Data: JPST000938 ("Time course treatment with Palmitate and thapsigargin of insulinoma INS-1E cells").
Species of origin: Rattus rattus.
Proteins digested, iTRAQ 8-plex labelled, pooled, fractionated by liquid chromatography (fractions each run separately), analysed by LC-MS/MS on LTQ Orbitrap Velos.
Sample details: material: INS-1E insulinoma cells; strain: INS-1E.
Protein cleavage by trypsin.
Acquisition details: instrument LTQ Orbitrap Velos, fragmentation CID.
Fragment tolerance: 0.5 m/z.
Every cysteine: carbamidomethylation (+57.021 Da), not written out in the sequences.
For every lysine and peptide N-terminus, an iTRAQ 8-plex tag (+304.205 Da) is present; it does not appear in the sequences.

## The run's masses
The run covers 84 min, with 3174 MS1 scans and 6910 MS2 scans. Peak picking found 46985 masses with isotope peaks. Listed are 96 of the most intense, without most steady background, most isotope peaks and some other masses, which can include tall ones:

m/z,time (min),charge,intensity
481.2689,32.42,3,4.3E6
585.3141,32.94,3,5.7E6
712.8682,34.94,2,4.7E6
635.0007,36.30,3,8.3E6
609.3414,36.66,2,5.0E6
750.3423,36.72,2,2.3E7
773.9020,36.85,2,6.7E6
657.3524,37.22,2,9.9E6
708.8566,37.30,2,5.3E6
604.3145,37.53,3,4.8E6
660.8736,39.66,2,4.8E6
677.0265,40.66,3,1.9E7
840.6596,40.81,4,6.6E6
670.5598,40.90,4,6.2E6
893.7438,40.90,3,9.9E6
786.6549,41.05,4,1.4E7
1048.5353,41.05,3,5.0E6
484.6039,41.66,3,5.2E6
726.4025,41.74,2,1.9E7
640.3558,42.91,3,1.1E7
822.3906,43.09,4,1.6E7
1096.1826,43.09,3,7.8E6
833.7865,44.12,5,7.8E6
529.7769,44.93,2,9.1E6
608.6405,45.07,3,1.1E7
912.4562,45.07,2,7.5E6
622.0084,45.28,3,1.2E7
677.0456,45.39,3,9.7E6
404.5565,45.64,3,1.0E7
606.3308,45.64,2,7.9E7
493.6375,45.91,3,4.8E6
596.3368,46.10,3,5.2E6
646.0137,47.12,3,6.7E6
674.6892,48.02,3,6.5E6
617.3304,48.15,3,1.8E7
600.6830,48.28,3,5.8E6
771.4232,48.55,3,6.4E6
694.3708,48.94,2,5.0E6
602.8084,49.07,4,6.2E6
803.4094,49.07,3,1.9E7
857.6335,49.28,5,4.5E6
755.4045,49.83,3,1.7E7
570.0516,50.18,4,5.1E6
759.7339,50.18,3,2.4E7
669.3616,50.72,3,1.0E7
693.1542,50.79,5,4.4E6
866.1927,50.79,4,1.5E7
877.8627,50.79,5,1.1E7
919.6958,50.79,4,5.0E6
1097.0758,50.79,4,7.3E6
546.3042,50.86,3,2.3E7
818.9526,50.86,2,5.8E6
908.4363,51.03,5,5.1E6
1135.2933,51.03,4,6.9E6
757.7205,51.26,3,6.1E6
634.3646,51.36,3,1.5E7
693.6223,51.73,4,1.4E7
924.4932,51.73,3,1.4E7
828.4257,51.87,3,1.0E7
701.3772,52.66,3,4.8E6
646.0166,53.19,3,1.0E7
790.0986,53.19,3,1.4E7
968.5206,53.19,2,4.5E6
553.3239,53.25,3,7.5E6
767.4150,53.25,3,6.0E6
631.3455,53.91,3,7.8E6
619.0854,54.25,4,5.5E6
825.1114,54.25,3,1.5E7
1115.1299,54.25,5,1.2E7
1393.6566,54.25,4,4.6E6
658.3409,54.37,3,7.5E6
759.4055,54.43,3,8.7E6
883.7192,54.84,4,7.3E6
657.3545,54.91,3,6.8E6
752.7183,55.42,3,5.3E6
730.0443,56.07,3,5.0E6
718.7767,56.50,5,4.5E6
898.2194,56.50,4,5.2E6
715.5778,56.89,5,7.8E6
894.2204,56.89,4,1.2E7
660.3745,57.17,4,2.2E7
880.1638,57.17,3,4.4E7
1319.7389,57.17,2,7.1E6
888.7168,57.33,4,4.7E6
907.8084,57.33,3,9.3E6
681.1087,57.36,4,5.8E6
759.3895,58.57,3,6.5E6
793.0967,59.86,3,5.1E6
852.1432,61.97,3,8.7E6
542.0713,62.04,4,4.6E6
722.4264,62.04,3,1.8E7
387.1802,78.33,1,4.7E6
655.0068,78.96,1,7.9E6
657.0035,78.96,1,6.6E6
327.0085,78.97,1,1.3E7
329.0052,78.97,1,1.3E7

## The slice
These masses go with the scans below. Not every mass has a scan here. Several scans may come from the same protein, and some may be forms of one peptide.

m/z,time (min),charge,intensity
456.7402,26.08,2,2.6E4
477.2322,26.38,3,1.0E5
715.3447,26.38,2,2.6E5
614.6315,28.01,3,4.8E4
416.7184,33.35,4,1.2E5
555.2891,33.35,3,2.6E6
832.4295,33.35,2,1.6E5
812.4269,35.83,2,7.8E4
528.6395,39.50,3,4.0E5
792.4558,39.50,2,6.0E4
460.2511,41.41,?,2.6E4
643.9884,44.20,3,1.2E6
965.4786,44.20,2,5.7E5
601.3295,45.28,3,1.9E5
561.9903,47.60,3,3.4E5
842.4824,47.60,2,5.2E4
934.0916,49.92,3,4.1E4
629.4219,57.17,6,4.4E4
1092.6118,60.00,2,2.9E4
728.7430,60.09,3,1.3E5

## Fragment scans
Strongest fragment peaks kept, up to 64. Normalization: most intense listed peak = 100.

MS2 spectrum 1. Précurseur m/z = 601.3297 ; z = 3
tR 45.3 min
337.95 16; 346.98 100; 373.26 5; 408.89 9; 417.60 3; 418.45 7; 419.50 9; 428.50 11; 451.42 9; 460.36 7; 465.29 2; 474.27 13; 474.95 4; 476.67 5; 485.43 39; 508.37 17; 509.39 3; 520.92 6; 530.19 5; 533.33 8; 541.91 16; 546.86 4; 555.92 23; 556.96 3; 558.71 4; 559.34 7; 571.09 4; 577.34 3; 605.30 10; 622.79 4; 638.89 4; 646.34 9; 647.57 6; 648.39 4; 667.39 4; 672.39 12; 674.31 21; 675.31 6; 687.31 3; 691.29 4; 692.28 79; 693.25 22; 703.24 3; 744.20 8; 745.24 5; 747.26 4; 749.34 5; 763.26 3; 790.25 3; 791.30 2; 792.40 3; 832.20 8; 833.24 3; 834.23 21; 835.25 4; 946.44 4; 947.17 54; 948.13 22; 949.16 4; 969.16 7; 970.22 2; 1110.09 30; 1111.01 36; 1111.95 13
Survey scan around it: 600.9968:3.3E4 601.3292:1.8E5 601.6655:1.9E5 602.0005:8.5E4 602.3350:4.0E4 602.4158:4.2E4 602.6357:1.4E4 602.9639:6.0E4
Top hit: LDLGEDYPSGK (very high, 99%)
Protein: ATP-dependent RNA helicase DHX15 (Dhx15, A0A8I5ZT94, Rattus norvegicus)
Identified fragments:
346.98 y(4)²⁺
692.28 y(4)
947.17 b(6)
485.43 y(6)²⁺
555.92 b(7)²⁺
948.13 b(6) isotope
693.25 y(4) isotope
674.31 y(4)-H2O
508.37 y(2)
474.27 b(6)²⁺
428.50 y(5)²⁺
451.42 y(1)
419.50 y(5)-H2O²⁺
646.34 b(3)
533.33 b(2)
418.45 b(1)
675.31 y(4)-H2O isotope
509.39 y(2) isotope
577.34 y(3)-H2O

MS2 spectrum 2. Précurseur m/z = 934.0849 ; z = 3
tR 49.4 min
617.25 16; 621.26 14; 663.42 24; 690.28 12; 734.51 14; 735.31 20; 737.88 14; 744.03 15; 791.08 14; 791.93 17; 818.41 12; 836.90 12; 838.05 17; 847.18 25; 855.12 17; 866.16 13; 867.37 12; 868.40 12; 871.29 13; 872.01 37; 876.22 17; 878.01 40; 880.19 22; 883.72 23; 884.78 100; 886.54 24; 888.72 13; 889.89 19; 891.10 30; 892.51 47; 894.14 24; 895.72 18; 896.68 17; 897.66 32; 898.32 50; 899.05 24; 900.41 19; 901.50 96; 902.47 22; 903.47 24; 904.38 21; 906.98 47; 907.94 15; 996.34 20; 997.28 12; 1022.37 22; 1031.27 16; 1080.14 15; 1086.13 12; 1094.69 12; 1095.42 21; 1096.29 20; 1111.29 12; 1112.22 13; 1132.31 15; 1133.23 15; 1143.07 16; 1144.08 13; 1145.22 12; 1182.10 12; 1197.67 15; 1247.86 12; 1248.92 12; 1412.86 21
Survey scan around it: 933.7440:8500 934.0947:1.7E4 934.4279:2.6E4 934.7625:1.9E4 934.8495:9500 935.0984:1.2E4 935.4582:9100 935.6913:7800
Top hit: no confident match

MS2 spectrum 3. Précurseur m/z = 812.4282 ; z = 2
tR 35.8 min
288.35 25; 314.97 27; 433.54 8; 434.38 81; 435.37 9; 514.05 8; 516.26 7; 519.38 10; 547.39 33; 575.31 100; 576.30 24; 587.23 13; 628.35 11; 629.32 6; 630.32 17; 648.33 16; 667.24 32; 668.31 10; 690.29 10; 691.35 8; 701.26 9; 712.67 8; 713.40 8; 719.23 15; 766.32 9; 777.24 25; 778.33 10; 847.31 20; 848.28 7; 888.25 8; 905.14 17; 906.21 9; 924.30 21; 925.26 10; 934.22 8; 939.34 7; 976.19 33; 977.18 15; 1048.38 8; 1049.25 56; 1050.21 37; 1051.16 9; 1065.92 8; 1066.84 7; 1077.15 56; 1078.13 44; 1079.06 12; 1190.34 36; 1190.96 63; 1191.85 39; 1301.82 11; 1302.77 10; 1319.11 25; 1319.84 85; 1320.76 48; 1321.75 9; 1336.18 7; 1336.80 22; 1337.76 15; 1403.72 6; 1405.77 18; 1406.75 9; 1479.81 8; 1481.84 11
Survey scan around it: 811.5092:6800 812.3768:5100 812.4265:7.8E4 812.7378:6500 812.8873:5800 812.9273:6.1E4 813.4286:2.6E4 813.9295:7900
Top hit: EITAQSDASEIR (very high, 99%)
Protein: Circadian locomoter output cycles protein kaput (Clock, Q9WVS9, Rattus norvegicus)
Identified fragments:
575.31 y(5)
434.38 b(1)
1049.25 b(7)
1077.15 y(10)
1078.13 y(10) isotope
1050.21 b(7) isotope
1190.34 y(11)
547.39 b(2)
976.19 y(9)
777.24 y(7)
576.30 y(5) isotope
847.31 b(5)
905.14 y(8)
630.32 b(3)-H2O
648.33 b(3)
977.18 y(9) isotope
719.23 b(4)
519.38 a(2)
690.29 y(6)
778.33 y(7) isotope
435.37 b(1) isotope
906.21 y(8) isotope
701.26 b(4)-H2O
934.22 b(6)
888.25 y(8)-NH3
848.28 b(5) isotope

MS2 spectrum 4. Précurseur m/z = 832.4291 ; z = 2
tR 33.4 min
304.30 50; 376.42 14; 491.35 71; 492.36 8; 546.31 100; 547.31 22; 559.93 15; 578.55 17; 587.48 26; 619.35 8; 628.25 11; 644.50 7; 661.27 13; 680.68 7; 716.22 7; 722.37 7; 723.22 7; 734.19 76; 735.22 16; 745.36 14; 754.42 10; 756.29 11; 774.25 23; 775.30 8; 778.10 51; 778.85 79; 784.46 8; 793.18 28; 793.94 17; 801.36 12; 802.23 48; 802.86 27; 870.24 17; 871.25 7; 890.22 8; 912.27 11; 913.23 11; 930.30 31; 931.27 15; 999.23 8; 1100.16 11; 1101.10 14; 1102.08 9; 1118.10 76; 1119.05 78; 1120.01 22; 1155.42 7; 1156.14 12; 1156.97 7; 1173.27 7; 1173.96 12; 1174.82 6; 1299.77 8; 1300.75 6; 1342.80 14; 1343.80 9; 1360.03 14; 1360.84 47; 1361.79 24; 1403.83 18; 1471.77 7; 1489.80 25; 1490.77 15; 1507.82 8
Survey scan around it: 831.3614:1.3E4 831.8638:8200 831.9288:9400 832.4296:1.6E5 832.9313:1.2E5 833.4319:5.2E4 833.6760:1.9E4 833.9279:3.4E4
Top hit: ADQDRLDLEER (very high, 99%)
Protein: Structural maintenance of chromosomes protein 1A (Smc1a, Q9Z1M9, Rattus norvegicus)
Identified fragments:
546.31 y(4)
734.19 b(4)
491.35 b(2)
304.30 y(2)
1360.84 b(9)
930.30 y(7)
587.48 y(9)²⁺
1489.80 b(10)
1361.79 b(9) isotope
774.25 y(6)
547.31 y(4) isotope
578.55 y(9)-H2O²⁺
735.22 b(4) isotope
559.93 b(7)²⁺
1490.77 b(10) isotope
931.27 y(7) isotope
376.42 b(1)
1342.80 b(9)-H2O
661.27 y(5)
492.36 b(2) isotope
775.30 y(6) isotope
619.35 b(3)
1155.42 y(9)-H2O
1471.77 b(10)-H2O
716.22 b(4)-H2O
644.50 y(5)-NH3

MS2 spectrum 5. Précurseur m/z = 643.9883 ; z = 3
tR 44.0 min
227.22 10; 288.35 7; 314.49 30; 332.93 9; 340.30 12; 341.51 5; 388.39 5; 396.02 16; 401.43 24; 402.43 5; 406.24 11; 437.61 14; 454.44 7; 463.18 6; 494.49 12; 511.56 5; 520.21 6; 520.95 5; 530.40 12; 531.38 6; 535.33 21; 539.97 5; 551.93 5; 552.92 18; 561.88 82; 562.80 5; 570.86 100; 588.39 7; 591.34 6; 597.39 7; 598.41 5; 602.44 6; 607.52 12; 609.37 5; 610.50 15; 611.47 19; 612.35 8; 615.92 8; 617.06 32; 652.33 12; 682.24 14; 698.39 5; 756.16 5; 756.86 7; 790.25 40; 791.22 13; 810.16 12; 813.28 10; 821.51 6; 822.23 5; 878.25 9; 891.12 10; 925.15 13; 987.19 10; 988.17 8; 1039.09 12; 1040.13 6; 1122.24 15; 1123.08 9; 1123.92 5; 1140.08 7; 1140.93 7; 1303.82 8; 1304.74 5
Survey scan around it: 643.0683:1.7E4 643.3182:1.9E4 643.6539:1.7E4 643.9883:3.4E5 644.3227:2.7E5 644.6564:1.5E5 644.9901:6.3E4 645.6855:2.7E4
Top hit: TEM(ox)QDNTYPEILR (very high, 99%)
Protein: ATP-dependent RNA helicase DHX15 (Dhx15, A0A8I5ZT94, Rattus norvegicus)
Identified fragments:
570.86 b(7)²⁺
561.88 b(7)-H2O²⁺
790.25 y(6)
535.33 b(2)
396.02 y(6)²⁺
682.24 b(3)
791.22 y(6) isotope
925.15 b(5)
1039.09 b(6)
652.33 b(8)²⁺
530.40 y(4)
810.16 b(4)
406.24 b(1)
891.12 y(7)
878.25 b(12)²⁺
520.21 b(6)²⁺
1040.13 b(6) isotope
756.16 b(10)-H2O²⁺
698.39 y(11)²⁺
609.37 y(5)-H2O

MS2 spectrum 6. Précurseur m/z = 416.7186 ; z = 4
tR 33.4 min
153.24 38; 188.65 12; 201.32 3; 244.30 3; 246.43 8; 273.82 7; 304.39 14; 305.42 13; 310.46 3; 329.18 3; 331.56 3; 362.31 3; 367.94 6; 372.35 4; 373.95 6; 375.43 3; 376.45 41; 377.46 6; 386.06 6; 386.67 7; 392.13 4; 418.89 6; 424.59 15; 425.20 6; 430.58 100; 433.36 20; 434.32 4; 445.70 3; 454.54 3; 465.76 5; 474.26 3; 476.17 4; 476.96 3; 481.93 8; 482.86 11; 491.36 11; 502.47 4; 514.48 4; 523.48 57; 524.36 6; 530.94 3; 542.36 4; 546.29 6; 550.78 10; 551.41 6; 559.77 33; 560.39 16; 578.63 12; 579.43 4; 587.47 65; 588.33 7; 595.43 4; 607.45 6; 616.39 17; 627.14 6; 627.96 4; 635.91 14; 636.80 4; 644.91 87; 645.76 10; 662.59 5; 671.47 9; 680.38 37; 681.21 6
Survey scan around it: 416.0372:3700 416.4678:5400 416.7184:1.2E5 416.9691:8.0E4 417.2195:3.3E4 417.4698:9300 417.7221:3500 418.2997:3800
Same neutral mass as scan 4, at another charge and at about the same time. Shared peaks include scan 4's b(1), b(2), b(7)²⁺, y(2) and y(9)²⁺.
Top hit: ADQDRLDLEER (very high, 99%)
Protein: Structural maintenance of chromosomes protein 1A (Smc1a, Q9Z1M9, Rattus norvegicus)
Identified fragments:
430.58 y(10)³⁺
644.91 y(10)²⁺
587.47 y(9)²⁺
523.48 y(8)²⁺
376.45 b(1)
559.77 b(7)²⁺
433.36 y(3)
616.39 b(8)²⁺
304.39 y(2)
635.91 y(10)-H2O²⁺
578.63 y(9)-H2O²⁺
491.36 b(2)
377.46 b(1) isotope
434.32 y(3) isotope

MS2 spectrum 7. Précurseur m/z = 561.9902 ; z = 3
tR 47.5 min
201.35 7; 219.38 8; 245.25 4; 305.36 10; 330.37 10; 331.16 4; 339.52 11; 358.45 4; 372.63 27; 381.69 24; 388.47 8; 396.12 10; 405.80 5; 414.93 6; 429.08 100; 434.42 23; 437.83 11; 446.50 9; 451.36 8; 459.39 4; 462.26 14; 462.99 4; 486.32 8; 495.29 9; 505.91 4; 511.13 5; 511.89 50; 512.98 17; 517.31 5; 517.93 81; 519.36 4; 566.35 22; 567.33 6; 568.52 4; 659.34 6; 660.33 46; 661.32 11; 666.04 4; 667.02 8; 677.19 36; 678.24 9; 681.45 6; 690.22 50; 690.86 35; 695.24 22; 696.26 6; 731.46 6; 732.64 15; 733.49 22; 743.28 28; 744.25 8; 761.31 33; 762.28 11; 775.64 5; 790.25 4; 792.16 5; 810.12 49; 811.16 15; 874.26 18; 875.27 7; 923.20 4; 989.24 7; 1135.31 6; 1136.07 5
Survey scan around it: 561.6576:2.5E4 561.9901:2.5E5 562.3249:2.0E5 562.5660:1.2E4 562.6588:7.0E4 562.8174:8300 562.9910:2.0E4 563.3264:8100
Top hit: ELLTLDEKD (very high, 99%)
Protein: Small ribosomal subunit protein uS4 (Rps9, P29314, Rattus norvegicus)
Identified fragments:
810.12 y(4)
660.33 b(3)
761.31 b(4)
743.28 b(4)-H2O
381.69 b(4)²⁺
695.24 y(3)
566.35 y(2)
874.26 b(5)
811.16 y(4) isotope
462.26 y(5)²⁺
661.32 b(3) isotope
437.83 b(5)²⁺
762.28 b(4) isotope
495.29 b(6)²⁺
744.25 b(4)-H2O isotope
486.32 b(6)-H2O²⁺
875.27 b(5) isotope
567.33 y(2) isotope
696.26 y(3) isotope
405.80 y(4)²⁺
923.20 y(5)
519.36 a(2)

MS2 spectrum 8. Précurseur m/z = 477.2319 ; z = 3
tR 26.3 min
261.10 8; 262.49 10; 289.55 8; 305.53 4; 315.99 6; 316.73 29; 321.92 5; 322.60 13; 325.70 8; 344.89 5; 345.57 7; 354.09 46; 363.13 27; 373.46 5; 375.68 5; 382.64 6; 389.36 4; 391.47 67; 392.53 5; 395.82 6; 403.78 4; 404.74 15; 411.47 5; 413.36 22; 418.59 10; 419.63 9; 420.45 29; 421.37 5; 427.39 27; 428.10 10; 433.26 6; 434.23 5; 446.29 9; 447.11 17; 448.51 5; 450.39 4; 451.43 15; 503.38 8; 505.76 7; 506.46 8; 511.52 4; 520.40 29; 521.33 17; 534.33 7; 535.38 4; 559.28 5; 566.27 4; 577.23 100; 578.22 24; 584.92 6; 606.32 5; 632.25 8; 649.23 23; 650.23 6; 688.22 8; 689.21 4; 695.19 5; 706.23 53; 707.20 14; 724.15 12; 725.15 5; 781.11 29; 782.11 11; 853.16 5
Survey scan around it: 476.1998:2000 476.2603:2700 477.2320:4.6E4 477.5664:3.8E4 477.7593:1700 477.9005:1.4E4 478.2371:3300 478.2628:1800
Top hit: DTQGFGEESR (very high, 99%)
Protein: Small integral membrane protein 7 (Smim7, B0BN70, Rattus norvegicus)
Identified fragments:
577.23 y(5)
391.47 y(7)²⁺
706.23 b(4)
520.40 b(7)²⁺ or y(4)
420.45 b(1)
427.39 b(5)²⁺
363.13 y(6)²⁺
578.22 y(5) isotope
649.23 b(3)
707.20 b(4) isotope
724.15 y(6)
632.25 b(3)-NH3
505.76 y(9)²⁺
650.23 b(3) isotope
421.37 b(1) isotope
725.15 y(6) isotope

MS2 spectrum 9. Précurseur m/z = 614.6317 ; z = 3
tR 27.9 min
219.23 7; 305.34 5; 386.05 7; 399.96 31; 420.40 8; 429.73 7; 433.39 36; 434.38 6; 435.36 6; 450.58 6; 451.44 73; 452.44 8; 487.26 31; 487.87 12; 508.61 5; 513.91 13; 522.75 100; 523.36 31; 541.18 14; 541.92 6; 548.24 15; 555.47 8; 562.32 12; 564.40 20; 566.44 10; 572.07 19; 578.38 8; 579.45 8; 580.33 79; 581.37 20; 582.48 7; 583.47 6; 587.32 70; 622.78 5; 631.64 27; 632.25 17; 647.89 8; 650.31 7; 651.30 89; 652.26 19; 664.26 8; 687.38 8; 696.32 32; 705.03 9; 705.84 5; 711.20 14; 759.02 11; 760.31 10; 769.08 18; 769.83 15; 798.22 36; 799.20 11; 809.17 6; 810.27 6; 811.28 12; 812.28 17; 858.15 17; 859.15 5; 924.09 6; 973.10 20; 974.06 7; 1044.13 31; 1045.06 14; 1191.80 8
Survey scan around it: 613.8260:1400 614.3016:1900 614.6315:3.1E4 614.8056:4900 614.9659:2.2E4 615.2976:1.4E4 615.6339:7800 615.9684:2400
Top hit: QDYM(ox)DAM(ox)AEK (very high, 99%)
Protein: Prkr interacting protein 1 (IL11 inducible) (Prkrip1, A0A8I5ZUA4, Rattus norvegicus)
Identified fragments:
522.75 b(6)²⁺
651.30 y(3)
580.33 y(2)
451.44 y(1)
587.32 b(7)-H2O²⁺
798.22 y(4)
433.39 b(1) or y(1)-H2O
696.32 b(9)²⁺
399.96 y(4)²⁺
1044.13 b(6)
487.26 b(5)²⁺
631.64 b(8)²⁺
581.37 y(2) isotope
973.10 b(5)
652.26 y(3) isotope
858.15 b(4)
548.24 b(2)
711.20 b(3)
1045.06 b(6) isotope
513.91 b(6)-H2O²⁺
562.32 y(2)-H2O
799.20 y(4) isotope
566.44 y(7)²⁺
705.03 y(9)²⁺
647.89 y(8)²⁺
452.44 y(1) isotope
687.38 b(9)-H2O²⁺
974.06 b(5) isotope
435.36 y(5)²⁺
859.15 b(4) isotope
622.78 b(8)-H2O²⁺

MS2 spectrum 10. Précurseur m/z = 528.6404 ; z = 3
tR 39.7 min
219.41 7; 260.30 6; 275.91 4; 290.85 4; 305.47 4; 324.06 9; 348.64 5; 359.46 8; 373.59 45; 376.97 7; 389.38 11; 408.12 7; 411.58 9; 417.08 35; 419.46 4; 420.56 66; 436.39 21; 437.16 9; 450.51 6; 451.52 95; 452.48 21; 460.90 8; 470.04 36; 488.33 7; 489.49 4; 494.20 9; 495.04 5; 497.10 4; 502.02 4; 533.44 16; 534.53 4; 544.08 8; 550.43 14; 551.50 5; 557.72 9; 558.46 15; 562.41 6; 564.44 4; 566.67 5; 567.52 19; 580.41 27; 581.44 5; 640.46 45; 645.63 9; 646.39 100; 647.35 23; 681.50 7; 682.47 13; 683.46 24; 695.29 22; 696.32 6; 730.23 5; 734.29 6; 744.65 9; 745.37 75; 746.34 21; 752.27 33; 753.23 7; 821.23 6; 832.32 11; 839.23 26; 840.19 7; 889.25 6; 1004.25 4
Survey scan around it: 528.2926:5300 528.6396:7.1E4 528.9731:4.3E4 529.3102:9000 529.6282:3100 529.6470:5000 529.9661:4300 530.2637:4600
Top hit: DLIVSGDEK (very high, 99%)
Protein: Gem-associated protein 5 (Gemin5, D3ZGD0, Rattus norvegicus)
Identified fragments:
646.39 b(3)
451.52 y(1)
745.37 b(4)
420.56 y(5)²⁺
373.59 b(4)²⁺
470.04 y(6)²⁺
417.08 b(5)²⁺
752.27 y(4)
580.41 y(2)
839.23 y(5)
647.35 b(3) isotope
695.29 y(3)
746.34 b(4) isotope
436.39 b(6)-H2O²⁺
452.48 y(1) isotope
567.52 b(8)²⁺
533.44 b(2)
558.46 b(8)-H2O²⁺
832.32 b(5)
460.90 y(6)-H2O²⁺
753.23 y(4) isotope
840.19 y(5) isotope
696.32 y(3) isotope
581.44 y(2) isotope
534.53 b(2) isotope

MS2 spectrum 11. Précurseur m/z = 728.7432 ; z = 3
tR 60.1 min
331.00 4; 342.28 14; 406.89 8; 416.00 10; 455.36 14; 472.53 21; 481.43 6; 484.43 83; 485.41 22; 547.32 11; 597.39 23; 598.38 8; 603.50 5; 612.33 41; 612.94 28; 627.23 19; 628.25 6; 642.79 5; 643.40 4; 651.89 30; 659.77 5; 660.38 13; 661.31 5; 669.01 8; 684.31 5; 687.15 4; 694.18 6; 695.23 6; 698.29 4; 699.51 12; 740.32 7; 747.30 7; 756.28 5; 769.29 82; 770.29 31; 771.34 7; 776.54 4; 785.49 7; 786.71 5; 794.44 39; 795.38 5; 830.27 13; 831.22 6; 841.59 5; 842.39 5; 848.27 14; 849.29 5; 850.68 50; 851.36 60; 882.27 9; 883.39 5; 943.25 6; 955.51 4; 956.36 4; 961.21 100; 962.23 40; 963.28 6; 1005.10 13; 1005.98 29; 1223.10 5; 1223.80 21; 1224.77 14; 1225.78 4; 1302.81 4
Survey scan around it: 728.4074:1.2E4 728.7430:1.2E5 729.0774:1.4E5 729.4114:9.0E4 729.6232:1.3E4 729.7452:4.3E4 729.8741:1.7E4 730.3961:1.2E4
Top hit: NQLSTLPDELGDLPLVR (very high, 99%)
Protein: Leucine rich repeats and calponin homology domain containing 4 (Sap25, A0A8I6AJ79, Rattus norvegicus)
Identified fragments:
484.43 y(4)
769.29 y(7)
851.36 b(13)²⁺
612.33 y(11)²⁺
794.44 b(12)²⁺
770.29 y(7) isotope
651.89 b(9)²⁺
1005.98 b(16)²⁺
597.39 y(5)
485.41 y(4) isotope
1223.80 y(11)
848.27 b(5)
1224.77 y(11) isotope
660.38 b(3)
699.51 b(10)-H2O²⁺
547.32 b(2)
669.01 y(12)²⁺
598.38 y(5) isotope
747.30 b(4)
785.49 b(12)-H2O²⁺
849.29 b(5) isotope
661.31 b(3) isotope
1302.81 b(9)

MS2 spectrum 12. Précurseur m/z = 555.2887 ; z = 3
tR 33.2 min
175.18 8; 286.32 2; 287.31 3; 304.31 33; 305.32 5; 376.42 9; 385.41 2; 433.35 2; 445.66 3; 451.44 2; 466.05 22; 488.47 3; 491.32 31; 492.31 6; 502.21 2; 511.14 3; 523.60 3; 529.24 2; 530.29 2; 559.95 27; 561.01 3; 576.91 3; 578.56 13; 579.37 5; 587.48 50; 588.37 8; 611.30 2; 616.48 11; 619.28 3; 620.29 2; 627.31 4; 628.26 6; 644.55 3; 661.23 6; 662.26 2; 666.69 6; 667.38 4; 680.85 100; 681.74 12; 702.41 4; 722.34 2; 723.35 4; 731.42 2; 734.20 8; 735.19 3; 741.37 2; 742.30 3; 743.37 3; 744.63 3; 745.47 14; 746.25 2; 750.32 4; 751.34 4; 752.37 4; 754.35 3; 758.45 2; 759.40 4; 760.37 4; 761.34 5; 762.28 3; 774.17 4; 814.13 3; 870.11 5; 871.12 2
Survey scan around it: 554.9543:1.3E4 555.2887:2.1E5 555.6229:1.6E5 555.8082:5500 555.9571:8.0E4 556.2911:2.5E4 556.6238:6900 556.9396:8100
The same neutral mass as scan 4, in a different charge state and at about the same time. The peaks in common include that scan's b(1), b(2), b(3), b(7)²⁺, y(2) and y(9)²⁺.
Top hit: ADQDRLDLEER (very high, 99%)
Protein: Structural maintenance of chromosomes protein 1A (Smc1a, Q9Z1M9, Rattus norvegicus)
Identified fragments:
680.85 b(9)²⁺
587.48 y(9)²⁺
304.31 y(2)
491.32 b(2)
559.95 b(7)²⁺
466.05 y(7)²⁺
745.47 b(10)²⁺
578.56 y(9)-H2O²⁺
616.48 b(8)²⁺
376.42 b(1)
175.18 y(1)
492.31 b(2) isotope
619.28 b(3)
433.35 y(3)

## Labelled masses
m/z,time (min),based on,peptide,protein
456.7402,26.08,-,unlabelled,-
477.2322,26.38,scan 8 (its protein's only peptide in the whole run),DTQGFGEESR,Smim7 (rests on one peptide)
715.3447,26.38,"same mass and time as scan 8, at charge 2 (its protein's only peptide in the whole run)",DTQGFGEESR,Smim7 (rests on one peptide)
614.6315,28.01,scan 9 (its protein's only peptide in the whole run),QDYM(ox)DAM(ox)AEK,Prkrip1 (rests on one peptide)
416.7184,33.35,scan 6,ADQDRLDLEER,Smc1a
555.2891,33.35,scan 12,ADQDRLDLEER,Smc1a
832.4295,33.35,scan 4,ADQDRLDLEER,Smc1a
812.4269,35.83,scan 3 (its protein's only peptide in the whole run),EITAQSDASEIR,Clock (rests on one peptide)
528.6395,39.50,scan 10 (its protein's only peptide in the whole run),DLIVSGDEK,Gemin5 (rests on one peptide)
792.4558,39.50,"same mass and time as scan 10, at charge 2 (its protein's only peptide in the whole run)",DLIVSGDEK,Gemin5 (rests on one peptide)
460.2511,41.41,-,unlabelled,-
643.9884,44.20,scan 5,TEM(ox)QDNTYPEILR,Dhx15
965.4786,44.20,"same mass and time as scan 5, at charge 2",TEM(ox)QDNTYPEILR,Dhx15
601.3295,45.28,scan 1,LDLGEDYPSGK,Dhx15
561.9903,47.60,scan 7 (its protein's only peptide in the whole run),ELLTLDEKD,Rps9 (rests on one peptide)
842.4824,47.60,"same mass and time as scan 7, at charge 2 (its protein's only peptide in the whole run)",ELLTLDEKD,Rps9 (rests on one peptide)
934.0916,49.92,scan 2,unlabelled,-
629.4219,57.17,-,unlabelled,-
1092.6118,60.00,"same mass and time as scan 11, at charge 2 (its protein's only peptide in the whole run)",NQLSTLPDELGDLPLVR,Sap25 (rests on one peptide)
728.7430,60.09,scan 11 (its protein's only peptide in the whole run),NQLSTLPDELGDLPLVR,Sap25 (rests on one peptide)

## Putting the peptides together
- Scans 1 and 5: 2 peptides of ATP-dependent RNA helicase DHX15 (Dhx15, A0A8I5ZT94, Rattus norvegicus). These scans cover residues 7-17 and 492-504 of its 675 residues.